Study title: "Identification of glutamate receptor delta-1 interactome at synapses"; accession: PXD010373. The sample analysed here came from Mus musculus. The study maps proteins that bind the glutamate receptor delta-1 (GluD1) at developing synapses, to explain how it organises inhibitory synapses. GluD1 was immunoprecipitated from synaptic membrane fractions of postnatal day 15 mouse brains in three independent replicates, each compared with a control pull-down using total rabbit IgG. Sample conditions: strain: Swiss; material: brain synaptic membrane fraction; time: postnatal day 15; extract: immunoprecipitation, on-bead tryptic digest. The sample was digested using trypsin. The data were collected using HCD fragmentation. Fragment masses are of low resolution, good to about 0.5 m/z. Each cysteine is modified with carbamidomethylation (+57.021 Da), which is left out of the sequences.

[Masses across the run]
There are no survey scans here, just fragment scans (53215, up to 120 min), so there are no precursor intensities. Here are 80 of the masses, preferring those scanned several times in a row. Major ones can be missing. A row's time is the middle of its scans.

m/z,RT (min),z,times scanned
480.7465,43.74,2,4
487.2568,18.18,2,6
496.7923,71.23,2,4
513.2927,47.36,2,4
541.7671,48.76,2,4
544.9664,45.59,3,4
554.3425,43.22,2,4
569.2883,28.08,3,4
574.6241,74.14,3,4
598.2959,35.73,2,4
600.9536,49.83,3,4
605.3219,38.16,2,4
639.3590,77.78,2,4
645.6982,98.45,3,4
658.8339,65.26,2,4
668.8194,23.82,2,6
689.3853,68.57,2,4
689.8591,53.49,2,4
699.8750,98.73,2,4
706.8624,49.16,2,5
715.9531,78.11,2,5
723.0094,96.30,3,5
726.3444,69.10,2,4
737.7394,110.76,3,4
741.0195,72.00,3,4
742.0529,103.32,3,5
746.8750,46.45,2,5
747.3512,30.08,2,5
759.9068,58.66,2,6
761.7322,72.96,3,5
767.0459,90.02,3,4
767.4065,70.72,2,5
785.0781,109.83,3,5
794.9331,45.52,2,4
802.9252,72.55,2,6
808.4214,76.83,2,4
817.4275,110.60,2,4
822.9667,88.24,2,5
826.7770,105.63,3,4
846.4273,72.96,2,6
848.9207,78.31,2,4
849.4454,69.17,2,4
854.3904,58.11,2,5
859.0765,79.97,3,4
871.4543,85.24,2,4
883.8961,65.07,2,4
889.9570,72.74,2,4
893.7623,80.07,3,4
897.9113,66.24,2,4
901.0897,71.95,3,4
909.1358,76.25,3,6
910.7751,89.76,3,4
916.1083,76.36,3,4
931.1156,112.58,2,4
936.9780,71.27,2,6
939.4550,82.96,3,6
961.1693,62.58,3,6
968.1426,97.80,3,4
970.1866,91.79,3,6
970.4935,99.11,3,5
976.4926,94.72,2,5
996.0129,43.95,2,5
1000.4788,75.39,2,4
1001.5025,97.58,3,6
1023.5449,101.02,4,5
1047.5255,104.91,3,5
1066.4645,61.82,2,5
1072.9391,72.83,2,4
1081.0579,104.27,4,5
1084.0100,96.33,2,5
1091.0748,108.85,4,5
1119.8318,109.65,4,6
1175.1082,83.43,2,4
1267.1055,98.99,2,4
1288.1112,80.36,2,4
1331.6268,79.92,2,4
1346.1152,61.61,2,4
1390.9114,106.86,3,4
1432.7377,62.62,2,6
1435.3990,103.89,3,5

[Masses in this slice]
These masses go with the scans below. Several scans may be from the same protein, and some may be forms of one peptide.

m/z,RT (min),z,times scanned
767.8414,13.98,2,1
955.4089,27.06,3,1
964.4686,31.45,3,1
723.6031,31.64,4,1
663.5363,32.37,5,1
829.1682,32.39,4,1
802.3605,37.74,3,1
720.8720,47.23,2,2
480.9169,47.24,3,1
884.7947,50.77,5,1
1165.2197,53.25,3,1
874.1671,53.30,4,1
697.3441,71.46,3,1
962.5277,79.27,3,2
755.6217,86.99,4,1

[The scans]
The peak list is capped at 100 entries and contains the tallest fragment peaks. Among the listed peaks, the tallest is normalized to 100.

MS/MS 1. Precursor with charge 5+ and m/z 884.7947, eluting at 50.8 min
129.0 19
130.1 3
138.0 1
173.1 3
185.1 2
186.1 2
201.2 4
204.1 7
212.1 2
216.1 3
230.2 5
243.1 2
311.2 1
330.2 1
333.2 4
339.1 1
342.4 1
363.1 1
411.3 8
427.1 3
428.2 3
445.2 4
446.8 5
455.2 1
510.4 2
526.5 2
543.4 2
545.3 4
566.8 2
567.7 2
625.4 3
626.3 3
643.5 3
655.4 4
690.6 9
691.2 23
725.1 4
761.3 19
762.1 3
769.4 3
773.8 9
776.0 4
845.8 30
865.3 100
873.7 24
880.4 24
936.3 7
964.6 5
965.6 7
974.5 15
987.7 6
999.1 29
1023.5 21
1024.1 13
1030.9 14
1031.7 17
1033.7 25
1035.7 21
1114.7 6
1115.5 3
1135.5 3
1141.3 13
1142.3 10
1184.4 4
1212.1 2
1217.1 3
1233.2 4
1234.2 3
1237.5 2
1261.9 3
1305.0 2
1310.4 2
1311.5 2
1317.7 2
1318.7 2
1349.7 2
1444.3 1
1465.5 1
Marked peaks: -
Peptide: no peptide assigned

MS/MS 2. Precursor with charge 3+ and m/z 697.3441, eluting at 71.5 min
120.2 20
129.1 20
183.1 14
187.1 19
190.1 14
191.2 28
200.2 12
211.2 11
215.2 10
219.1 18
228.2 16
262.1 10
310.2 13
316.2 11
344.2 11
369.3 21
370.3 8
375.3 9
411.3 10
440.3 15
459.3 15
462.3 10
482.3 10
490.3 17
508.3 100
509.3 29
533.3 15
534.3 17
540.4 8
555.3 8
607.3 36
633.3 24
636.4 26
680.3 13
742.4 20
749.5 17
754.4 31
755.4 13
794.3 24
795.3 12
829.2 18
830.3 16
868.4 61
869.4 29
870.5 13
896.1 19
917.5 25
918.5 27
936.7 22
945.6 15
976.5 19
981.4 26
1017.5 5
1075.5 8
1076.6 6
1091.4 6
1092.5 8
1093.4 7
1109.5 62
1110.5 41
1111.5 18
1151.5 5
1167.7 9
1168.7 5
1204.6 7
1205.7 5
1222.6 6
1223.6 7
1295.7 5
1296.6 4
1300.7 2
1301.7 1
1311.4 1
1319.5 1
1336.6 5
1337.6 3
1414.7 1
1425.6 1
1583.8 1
Marked peaks: [(120.2, "immonium F"), (129.1, "y1-H2O"), (183.1, "b2-NH3"), (200.2, "b2"), (310.2, "y2"), (411.3, "y3"), (462.3, "b8^2"), (508.3, "y4"), (509.3, "y4 isotope"), (533.3, "b5"), (555.3, "b10^2"), (607.3, "y5"), (680.3, "b6"), (742.4, "b13^2"), (754.4, "y6"), (755.4, "y6 isotope"), (794.3, "b7"), (795.3, "b7 isotope"), (868.4, "y7"), (869.4, "y7 isotope"), (981.4, "y8 or y17^2"), (1091.4, "b10-H2O"), (1109.5, "b10"), (1110.5, "b10 isotope"), (1167.7, "y10"), (1168.7, "y10 isotope"), (1204.6, "b11-H2O"), (1205.7, "b11-H2O isotope"), (1222.6, "b11"), (1319.5, "b12-NH3"), (1336.6, "b12"), (1337.6, "b12 isotope")]
Peptide: KAFADFNEGEINFVPTYK (prob. 99%)

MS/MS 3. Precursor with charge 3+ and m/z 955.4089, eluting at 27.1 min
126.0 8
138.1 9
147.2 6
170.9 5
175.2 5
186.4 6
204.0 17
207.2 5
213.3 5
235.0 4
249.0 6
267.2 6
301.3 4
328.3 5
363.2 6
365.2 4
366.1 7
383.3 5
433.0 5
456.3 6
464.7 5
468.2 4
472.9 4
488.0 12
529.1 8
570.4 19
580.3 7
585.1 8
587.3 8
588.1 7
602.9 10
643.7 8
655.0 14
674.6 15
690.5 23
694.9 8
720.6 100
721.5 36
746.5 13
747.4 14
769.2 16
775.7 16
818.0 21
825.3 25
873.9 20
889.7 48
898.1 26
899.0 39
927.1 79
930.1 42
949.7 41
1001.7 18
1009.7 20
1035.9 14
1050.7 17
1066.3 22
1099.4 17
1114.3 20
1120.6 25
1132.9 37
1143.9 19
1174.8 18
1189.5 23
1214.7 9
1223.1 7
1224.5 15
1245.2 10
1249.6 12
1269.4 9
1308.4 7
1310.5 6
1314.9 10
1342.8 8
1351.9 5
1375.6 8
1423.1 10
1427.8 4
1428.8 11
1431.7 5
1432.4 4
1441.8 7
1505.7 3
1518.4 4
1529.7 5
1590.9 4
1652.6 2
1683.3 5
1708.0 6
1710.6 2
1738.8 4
Marked peaks: -
Peptide: no reliable match

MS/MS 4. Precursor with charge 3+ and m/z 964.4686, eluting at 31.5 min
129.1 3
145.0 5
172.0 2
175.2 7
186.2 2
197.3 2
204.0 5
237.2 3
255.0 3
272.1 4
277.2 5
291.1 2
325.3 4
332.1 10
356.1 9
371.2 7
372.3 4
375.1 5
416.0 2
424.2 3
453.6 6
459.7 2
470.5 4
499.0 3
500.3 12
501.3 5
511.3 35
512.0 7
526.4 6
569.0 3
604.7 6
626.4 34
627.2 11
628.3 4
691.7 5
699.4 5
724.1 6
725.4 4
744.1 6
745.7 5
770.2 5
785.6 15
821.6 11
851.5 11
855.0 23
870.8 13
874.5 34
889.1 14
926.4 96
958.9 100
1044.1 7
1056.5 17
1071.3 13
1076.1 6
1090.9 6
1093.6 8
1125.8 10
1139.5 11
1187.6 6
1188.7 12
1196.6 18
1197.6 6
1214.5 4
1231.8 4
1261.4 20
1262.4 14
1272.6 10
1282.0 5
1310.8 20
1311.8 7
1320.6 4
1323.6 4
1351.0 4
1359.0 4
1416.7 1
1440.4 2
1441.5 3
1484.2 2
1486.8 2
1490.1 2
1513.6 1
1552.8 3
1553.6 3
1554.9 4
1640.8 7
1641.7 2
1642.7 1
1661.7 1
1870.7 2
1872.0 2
Marked peaks: [(175.2, "y1"), (500.3, "y4 or b4"), (511.3, "b8^2"), (626.4, "b10^2 or b18^3"), (744.1, "y16^2"), (874.5, "y26^3 or b26^3"), (926.4, "y27^3"), (958.9, "prec-H2O^3"), (1071.3, "y22^2"), (1196.6, "y24^2 or b24^2"), (1214.5, "y13-NH3"), (1261.4, "y25^2 or b25^2"), (1310.8, "y26^2 or b26^2"), (1486.8, "y16"), (1640.8, "y18"), (1641.7, "y18 isotope"), (1870.7, "y20")]
Peptide: DRVEHLRDTEPGPTGGGTVGSSGEEVPR (prob. 90%)

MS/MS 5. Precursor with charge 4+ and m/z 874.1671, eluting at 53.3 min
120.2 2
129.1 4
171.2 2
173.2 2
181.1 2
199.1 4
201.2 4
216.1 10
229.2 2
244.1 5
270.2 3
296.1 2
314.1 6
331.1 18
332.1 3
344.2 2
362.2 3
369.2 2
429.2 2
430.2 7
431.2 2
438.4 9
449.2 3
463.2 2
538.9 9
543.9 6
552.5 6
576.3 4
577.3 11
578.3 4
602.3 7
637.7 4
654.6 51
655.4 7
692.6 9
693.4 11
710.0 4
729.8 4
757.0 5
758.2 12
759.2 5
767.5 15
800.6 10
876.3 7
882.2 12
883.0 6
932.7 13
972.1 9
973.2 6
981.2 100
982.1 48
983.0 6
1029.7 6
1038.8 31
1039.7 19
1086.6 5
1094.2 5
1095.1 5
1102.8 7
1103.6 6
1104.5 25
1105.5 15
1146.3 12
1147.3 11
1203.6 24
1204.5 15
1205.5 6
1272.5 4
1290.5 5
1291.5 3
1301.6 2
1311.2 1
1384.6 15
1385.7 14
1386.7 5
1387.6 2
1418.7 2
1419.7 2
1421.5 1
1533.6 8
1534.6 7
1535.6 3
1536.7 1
Marked peaks: [(173.2, "a2"), (201.2, "b2"), (270.2, "b3-H2O"), (344.2, "y3-H2O"), (362.2, "y3"), (369.2, "b4-H2O"), (438.4, "y8^2"), (463.2, "y4"), (576.3, "y5"), (602.3, "b12^2"), (654.6, "y18^3"), (692.6, "y19^3 or y13^2"), (710.0, "b14^2"), (757.0, "y14^2"), (767.5, "b15^2"), (800.6, "y15^2"), (882.2, "y16^2"), (932.7, "y17^2"), (972.1, "y18-H2O^2"), (981.2, "y18^2"), (1038.8, "y19^2"), (1102.8, "y20^2"), (1104.5, "b11"), (1105.5, "b11 isotope"), (1146.3, "y21^2"), (1203.6, "b12"), (1204.5, "b12 isotope"), (1272.5, "b13-H2O"), (1290.5, "b13"), (1291.5, "b13 isotope"), (1384.6, "y13"), (1385.7, "y13 isotope"), (1418.7, "b14"), (1419.7, "b14 isotope"), (1533.6, "b15"), (1534.6, "b15 isotope")]
Peptide: LSSVSSHDSGFVSQDPTYSKPPSPMPSDITSQK (prob. 99%)

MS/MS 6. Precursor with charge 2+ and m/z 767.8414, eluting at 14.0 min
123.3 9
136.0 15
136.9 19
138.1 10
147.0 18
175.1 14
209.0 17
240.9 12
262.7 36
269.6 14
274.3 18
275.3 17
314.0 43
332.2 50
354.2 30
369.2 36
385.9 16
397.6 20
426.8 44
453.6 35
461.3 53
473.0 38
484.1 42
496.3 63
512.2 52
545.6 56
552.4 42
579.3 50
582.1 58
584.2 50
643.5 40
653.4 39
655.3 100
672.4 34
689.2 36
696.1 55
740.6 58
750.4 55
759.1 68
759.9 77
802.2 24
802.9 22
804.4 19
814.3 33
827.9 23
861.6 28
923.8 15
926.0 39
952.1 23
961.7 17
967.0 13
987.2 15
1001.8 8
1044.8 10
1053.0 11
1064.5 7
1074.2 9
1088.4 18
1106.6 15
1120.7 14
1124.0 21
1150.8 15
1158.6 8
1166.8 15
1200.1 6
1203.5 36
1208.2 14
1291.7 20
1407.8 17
Marked peaks: [(147.0, "y1 or a2"), (175.1, "b2"), (314.0, "y3-H2O"), (332.2, "y3"), (369.2, "b4"), (484.1, "b5"), (584.2, "y5"), (759.1, "prec-H2O^2"), (814.3, "b8"), (1088.4, "b10"), (1203.5, "b11")]
Peptide: SSGHDSSRHHDNAK (prob. 99%)

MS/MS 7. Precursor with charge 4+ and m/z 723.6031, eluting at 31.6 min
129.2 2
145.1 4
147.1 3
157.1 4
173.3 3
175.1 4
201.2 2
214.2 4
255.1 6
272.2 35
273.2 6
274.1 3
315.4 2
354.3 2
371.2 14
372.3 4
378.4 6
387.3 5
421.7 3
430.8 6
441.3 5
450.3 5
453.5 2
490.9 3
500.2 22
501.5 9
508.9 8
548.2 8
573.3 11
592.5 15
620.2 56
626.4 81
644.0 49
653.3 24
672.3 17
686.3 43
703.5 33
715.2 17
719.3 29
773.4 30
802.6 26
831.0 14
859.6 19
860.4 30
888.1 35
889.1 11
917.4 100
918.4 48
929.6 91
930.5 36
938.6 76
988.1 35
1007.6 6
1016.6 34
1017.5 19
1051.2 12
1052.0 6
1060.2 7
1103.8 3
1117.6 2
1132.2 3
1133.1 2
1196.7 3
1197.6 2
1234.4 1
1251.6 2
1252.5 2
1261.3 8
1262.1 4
Marked peaks: [(157.1, "y1-H2O"), (175.1, "y1"), (272.2, "y2 or b2"), (371.2, "y3 or b3"), (387.3, "y7^2"), (430.8, "y8^2"), (500.2, "b4 or y4"), (508.9, "y10^2"), (573.3, "b16^3"), (592.5, "b17^3"), (626.4, "b10^2"), (686.3, "y6"), (703.5, "b12^2"), (719.3, "prec-H2O^4"), (773.4, "y7"), (802.6, "b14^2"), (831.0, "b15^2"), (859.6, "b16^2"), (860.4, "y8"), (888.1, "b17^2"), (917.4, "y9"), (918.4, "y9 isotope"), (929.6, "b18-H2O^2"), (938.6, "b18^2"), (988.1, "b19^2"), (1007.6, "b20-H2O^2"), (1016.6, "y10 or b20^2"), (1051.2, "b21-H2O^2"), (1060.2, "b21^2"), (1103.8, "b22^2"), (1117.6, "y11"), (1132.2, "b23^2"), (1251.6, "b10"), (1252.5, "b10 isotope"), (1261.3, "y25^2 or b25^2")]
Peptide: DRVEHLRDTEPGPTGGGTVGSSGEEVPR (prob. 99%)

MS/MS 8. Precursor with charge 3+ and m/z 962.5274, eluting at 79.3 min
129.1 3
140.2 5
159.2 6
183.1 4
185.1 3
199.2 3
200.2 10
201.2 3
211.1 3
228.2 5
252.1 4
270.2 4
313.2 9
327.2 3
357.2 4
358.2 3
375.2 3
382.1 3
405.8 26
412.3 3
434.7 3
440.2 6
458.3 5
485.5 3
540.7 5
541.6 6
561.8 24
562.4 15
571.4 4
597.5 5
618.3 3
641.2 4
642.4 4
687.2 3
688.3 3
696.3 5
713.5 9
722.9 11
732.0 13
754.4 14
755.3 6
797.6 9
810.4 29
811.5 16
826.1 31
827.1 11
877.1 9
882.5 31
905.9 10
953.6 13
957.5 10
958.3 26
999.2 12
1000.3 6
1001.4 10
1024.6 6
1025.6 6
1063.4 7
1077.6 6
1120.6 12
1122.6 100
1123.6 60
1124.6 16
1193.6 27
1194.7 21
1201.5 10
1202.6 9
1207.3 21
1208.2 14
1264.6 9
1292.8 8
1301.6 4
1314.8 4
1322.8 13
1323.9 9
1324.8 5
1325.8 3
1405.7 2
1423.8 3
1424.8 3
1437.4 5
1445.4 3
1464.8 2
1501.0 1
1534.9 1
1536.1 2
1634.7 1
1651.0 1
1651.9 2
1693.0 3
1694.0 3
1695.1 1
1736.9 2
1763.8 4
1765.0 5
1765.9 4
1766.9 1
Marked peaks: [(129.1, "a1"), (270.2, "y2-H2O"), (357.2, "y7^2"), (405.8, "y8^2"), (412.3, "b4"), (540.7, "b12^2"), (561.8, "y12^2"), (597.5, "b13^2"), (641.2, "b7"), (713.5, "y7"), (722.9, "b16-H2O^2"), (732.0, "b16^2"), (754.4, "b8"), (755.3, "b8 isotope"), (797.6, "b17^2"), (810.4, "y8"), (811.5, "y8 isotope"), (826.1, "b18^2"), (882.5, "b19^2"), (1122.6, "y12"), (1123.6, "y12 isotope"), (1193.6, "b13"), (1194.7, "b13 isotope"), (1292.8, "y14"), (1423.8, "y15"), (1424.8, "y15 isotope"), (1651.0, "b18"), (1693.0, "y18"), (1694.0, "y18 isotope"), (1763.8, "b19"), (1765.0, "b19 isotope")]
Peptide: RPASTAGLPTAGLPTAMGLPSGAPPGVATIR (prob. 90%)

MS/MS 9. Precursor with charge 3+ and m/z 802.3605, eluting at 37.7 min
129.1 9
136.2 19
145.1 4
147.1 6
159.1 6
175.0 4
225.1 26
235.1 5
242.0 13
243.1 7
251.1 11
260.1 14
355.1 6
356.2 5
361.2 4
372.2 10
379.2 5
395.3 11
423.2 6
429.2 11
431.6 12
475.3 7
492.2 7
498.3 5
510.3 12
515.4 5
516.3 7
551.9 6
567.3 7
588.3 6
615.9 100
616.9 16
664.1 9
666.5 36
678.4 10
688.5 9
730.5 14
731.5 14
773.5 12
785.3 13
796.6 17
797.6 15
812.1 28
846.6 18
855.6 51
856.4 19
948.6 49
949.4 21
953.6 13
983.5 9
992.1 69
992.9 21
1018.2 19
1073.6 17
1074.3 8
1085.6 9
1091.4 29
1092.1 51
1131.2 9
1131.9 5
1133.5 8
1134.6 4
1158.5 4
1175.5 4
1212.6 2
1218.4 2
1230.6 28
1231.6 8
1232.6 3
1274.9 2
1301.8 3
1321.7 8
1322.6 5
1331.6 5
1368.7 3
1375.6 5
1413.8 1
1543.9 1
Marked peaks: [(129.1, "y1-H2O"), (136.2, "immonium Y"), (145.1, "b2"), (147.1, "y1"), (159.1, "immonium W"), (242.0, "b3-H2O"), (260.1, "b3"), (372.2, "y3-H2O"), (423.2, "b4"), (475.3, "y9^2"), (492.2, "b5-H2O"), (510.3, "b5"), (567.3, "y11^2"), (615.9, "y12^2"), (666.5, "y13^2"), (678.4, "y6"), (730.5, "y14^2"), (796.6, "prec-H2O^3"), (812.1, "y15^2 or b15-H2O^2"), (846.6, "y16-H2O^2"), (855.6, "y16^2"), (948.6, "y17^2"), (992.1, "y18^2"), (1073.6, "y19^2"), (1131.2, "y20^2"), (1133.5, "y11"), (1134.6, "y11 isotope"), (1158.5, "b10-NH3"), (1175.5, "b10"), (1230.6, "y12"), (1231.6, "y12 isotope"), (1331.6, "y13")]
Peptide: GSDYSWSYQTPPSSPSSSNSRK (prob. 99%)

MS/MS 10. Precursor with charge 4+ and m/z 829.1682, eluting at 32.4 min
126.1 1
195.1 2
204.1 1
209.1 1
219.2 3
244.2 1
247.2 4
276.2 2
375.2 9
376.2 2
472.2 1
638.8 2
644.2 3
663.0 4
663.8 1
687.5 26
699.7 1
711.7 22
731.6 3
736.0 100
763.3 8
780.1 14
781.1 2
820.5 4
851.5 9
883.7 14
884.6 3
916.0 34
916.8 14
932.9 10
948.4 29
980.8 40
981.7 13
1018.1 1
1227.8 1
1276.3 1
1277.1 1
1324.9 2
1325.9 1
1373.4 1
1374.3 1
Marked peaks: [(219.2, "a2"), (247.2, "b2"), (375.2, "b3"), (376.2, "b3 isotope"), (644.2, "y18^3"), (763.3, "b7"), (883.7, "y26^3"), (916.0, "y27^3"), (948.4, "y28^3"), (980.8, "y29^3")]
Peptide: VFQPPPPPPAPSGDGATEKERGPGGQQPPQHR (prob. 90%)

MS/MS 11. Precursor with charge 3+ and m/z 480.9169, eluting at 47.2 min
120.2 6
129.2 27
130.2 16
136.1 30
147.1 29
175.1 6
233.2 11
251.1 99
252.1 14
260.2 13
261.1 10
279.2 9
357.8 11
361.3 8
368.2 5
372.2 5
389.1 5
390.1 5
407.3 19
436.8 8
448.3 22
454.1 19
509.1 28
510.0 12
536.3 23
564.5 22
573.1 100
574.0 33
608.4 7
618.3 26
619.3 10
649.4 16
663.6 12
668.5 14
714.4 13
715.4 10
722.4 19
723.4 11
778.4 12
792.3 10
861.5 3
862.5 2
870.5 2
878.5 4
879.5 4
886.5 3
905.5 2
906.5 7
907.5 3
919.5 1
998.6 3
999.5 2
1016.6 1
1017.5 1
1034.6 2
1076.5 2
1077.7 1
Marked peaks: [(120.2, "immonium F"), (136.1, "immonium Y"), (147.1, "y1"), (251.1, "a2"), (260.2, "y2"), (279.2, "b2"), (389.1, "b3-H2O"), (407.3, "y3"), (454.1, "y7^2"), (536.3, "y4"), (573.1, "y9-H2O^2"), (649.4, "y5"), (663.6, "y10^2"), (778.4, "y6"), (792.3, "b6"), (905.5, "b7"), (906.5, "y7"), (907.5, "y7 isotope")]
Peptide: DYQQKEIEFLK (prob. 99%)

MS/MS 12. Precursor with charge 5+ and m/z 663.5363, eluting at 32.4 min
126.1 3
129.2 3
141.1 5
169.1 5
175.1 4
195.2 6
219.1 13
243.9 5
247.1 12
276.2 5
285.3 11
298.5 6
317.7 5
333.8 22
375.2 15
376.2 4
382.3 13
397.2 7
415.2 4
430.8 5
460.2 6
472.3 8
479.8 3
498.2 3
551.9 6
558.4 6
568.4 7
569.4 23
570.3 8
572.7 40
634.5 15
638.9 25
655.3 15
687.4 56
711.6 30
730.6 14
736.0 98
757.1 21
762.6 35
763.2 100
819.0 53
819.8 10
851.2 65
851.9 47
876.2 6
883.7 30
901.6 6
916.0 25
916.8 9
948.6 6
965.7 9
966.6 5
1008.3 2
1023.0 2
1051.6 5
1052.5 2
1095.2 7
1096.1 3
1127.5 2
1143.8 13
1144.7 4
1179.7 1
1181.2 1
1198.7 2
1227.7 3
Same neutral mass as scan 10, in a different charge state and at about the same time. Shared peaks include that scan's b2, b3, y26^3 and y27^3.
Marked peaks: [(175.1, "y1"), (219.1, "a2"), (247.1, "b2"), (285.3, "b5^2"), (317.7, "y5^2"), (333.8, "b6^2"), (375.2, "b3"), (376.2, "b3 isotope"), (472.3, "b4"), (569.4, "b5"), (570.3, "b5 isotope"), (634.5, "y5"), (730.6, "y21^3"), (757.1, "b16^2"), (762.6, "y6"), (819.0, "y24^3"), (851.2, "y25^3 or y15^2"), (883.7, "y26^3"), (901.6, "y16^2"), (916.0, "y27^3"), (965.7, "y18^2"), (1051.6, "y20^2"), (1095.2, "y21^2"), (1143.8, "y22^2"), (1227.7, "y24^2")]
Peptide: VFQPPPPPPAPSGDGATEKERGPGGQQPPQHR (prob. 99%)

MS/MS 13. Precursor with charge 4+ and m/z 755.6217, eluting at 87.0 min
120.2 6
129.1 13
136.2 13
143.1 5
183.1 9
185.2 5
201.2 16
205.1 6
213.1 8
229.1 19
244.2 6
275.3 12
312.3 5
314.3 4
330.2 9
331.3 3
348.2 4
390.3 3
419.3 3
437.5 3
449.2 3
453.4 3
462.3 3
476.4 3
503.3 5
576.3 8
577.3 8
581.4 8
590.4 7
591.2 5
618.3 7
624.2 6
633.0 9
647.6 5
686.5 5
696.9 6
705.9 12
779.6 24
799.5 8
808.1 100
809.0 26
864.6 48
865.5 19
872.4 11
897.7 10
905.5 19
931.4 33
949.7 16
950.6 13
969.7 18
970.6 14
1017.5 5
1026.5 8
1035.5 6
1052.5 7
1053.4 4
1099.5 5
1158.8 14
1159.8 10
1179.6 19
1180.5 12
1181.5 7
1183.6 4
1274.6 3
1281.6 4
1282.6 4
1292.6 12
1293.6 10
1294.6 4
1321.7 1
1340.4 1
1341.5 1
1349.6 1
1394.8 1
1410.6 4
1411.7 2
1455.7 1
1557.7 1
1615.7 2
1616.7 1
Marked peaks: [(120.2, "immonium F"), (129.1, "y1-H2O"), (136.2, "immonium Y"), (201.2, "a2"), (229.1, "b2"), (275.3, "y2"), (312.3, "b3-H2O"), (330.2, "b3"), (390.3, "y3"), (453.4, "y8^2"), (503.3, "y4"), (576.3, "b5"), (590.4, "b11^2"), (618.3, "y5"), (705.9, "y12^2"), (779.6, "y13^2"), (808.1, "y14^2"), (864.6, "y15^2"), (872.4, "b8"), (897.7, "y24^3"), (905.5, "y8"), (931.4, "y25^3"), (949.7, "y17^2"), (969.7, "y26^3"), (1017.5, "b9-H2O"), (1035.5, "b9"), (1052.5, "y9"), (1053.4, "y9 isotope"), (1158.8, "y21^2"), (1179.6, "b11"), (1180.5, "b11 isotope"), (1274.6, "b12-H2O"), (1281.6, "y11"), (1292.6, "b12"), (1293.6, "b12 isotope"), (1410.6, "y12"), (1411.7, "y12 isotope")]
Peptide: LDTMDKPAYSGLLGFEDNFSSLDLDKK (prob. 99%)

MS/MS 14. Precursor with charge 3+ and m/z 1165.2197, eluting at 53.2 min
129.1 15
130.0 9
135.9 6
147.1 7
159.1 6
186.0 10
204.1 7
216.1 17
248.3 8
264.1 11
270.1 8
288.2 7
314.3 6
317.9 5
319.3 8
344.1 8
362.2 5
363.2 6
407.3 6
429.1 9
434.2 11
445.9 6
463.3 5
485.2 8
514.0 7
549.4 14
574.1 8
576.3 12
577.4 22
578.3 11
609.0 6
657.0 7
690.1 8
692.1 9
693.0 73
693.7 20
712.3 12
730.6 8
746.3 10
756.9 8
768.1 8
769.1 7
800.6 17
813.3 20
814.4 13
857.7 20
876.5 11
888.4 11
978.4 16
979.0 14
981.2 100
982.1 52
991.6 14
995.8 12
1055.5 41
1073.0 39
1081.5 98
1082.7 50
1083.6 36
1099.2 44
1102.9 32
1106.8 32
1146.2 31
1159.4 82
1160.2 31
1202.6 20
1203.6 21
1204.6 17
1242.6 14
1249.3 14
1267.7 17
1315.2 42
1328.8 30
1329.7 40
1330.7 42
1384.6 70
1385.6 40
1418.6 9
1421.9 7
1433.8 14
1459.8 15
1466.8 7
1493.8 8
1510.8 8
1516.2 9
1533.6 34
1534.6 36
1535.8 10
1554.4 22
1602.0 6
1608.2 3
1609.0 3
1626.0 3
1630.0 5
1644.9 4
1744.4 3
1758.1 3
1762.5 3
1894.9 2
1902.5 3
The same neutral mass as scan 5, at another charge and at about the same time. The peaks in common include scan 5's y4, y5, y13, y14^2, y15^2, y18^2, y20^2 and y21^2.
Marked peaks: [(129.1, "y1-H2O"), (135.9, "immonium Y"), (147.1, "y1"), (270.1, "b3-H2O"), (288.2, "b3"), (344.1, "y3-H2O"), (362.2, "y3"), (407.3, "b8^2"), (463.3, "y4"), (576.3, "y5"), (693.0, "y19^3 or y13^2"), (756.9, "y14^2"), (800.6, "y15^2"), (813.3, "b8"), (814.4, "b8 isotope"), (981.2, "y18^2"), (991.6, "b19^2"), (1055.5, "b20^2"), (1102.9, "y20^2"), (1146.2, "y21^2"), (1159.4, "prec-H2O^3"), (1203.6, "b12"), (1204.6, "b12 isotope"), (1384.6, "y13"), (1385.6, "y13 isotope"), (1418.6, "b14"), (1459.8, "b28^2"), (1510.8, "y28^2"), (1516.2, "b29^2"), (1533.6, "b15"), (1534.6, "b15 isotope"), (1554.4, "y29^2"), (1894.9, "b18")]
Peptide: LSSVSSHDSGFVSQDPTYSKPPSPMPSDITSQK (prob. 99%)

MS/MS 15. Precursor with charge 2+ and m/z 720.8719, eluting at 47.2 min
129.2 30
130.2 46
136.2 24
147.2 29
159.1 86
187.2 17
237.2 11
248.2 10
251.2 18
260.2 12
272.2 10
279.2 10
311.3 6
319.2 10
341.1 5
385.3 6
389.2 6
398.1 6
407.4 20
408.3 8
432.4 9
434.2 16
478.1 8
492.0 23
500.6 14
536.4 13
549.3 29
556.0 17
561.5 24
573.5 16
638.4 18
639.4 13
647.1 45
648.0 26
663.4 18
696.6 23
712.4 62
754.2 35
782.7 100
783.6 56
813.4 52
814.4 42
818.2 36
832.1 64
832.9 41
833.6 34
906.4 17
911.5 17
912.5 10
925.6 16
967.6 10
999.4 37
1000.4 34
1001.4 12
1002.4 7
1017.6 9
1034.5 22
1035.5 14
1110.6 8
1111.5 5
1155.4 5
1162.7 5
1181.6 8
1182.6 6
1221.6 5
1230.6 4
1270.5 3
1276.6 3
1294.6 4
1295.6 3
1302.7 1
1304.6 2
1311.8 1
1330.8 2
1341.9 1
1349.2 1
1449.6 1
The same neutral mass as scan 11, in a different charge state and at about the same time. The peaks in common include that scan's b2, y1, y2, y3 and y4.
Marked peaks: [(129.2, "y1-H2O"), (130.2, "y1-NH3"), (136.2, "immonium Y"), (147.2, "y1"), (251.2, "a2"), (260.2, "y2"), (279.2, "b2"), (389.2, "b3-H2O"), (407.4, "y3"), (536.4, "y4"), (663.4, "b5"), (1017.6, "y8-NH3 or b8-NH3"), (1034.5, "b8"), (1035.5, "b8 isotope"), (1162.7, "y9"), (1181.6, "b9"), (1182.6, "b9 isotope"), (1276.6, "b10-H2O"), (1294.6, "b10"), (1295.6, "b10 isotope")]
Peptide: DYQQKEIEFLK (prob. 99%)

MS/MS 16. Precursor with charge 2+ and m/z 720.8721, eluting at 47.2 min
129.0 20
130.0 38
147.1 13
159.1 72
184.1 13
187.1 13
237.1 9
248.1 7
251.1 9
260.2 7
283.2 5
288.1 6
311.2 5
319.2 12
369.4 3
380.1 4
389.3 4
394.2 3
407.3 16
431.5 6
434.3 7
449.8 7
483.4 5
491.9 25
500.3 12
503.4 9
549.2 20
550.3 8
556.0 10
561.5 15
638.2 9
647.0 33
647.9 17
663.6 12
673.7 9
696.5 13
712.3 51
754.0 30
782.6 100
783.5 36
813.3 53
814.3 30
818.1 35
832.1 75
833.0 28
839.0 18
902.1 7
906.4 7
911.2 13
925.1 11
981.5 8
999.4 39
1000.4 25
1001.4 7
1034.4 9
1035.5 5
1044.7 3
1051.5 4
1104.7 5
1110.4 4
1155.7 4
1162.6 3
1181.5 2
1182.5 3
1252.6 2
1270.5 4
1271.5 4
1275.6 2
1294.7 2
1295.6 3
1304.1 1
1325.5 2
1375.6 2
The same precursor as scan 15 and at about the same time. Recurring here: that scan's b9, b10, y1, y2 and y9.
Marked peaks: [(129.0, "y1-H2O"), (147.1, "y1"), (251.1, "a2"), (260.2, "y2"), (407.3, "y3 or b3"), (663.6, "y10^2"), (712.3, "prec-H2O^2"), (906.4, "y7"), (1034.4, "b8 or y8"), (1162.6, "y9"), (1181.5, "b9"), (1294.7, "b10")]
Peptide: DYQQKEIEFLK (prob. 90%)

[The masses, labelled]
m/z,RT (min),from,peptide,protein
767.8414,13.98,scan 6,SSGHDSSRHHDNAK,Mtcl3
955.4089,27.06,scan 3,unlabelled,-
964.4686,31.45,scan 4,DRVEHLRDTEPGPTGGGTVGSSGEEVPR,Mtss2
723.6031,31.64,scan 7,DRVEHLRDTEPGPTGGGTVGSSGEEVPR,Mtss2
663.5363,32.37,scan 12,VFQPPPPPPAPSGDGATEKERGPGGQQPPQHR,Ppp1r9b
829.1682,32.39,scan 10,VFQPPPPPPAPSGDGATEKERGPGGQQPPQHR,Ppp1r9b
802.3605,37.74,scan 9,GSDYSWSYQTPPSSPSSSNSRK,Mtss2
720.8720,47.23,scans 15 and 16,DYQQKEIEFLK,Ppp1r9b
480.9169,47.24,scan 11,DYQQKEIEFLK,Ppp1r9b
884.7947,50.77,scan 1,unlabelled,-
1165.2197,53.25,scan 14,LSSVSSHDSGFVSQDPTYSKPPSPMPSDITSQK,Mtss2
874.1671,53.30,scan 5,LSSVSSHDSGFVSQDPTYSKPPSPMPSDITSQK,Mtss2
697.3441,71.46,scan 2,KAFADFNEGEINFVPTYK,Ocrl
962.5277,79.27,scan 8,RPASTAGLPTAGLPTAMGLPSGAPPGVATIR,Mtss2
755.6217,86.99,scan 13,LDTMDKPAYSGLLGFEDNFSSLDLDKK,Ocrl

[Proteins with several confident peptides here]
- Scans 2 and 13: 2 peptides of Inositol polyphosphate 5-phosphatase OCRL (Ocrl, Q6NVF0). These scans cover residues 136-162 and 460-477 of its 900 residues.
- Scans 4, 5, 7, 8, 9 and 14: 4 peptides of Protein MTSS 2 (Mtss2, Q6P9S0). These scans cover residues 248-269, 283-315, 360-387 and 498-528 of its 715 residues.
- Scans 10, 11, 12, 15 and 16: 2 peptides of Neurabin-2 (Ppp1r9b, Q6R891). These scans cover residues 250-281 and 764-774 of its 817 residues.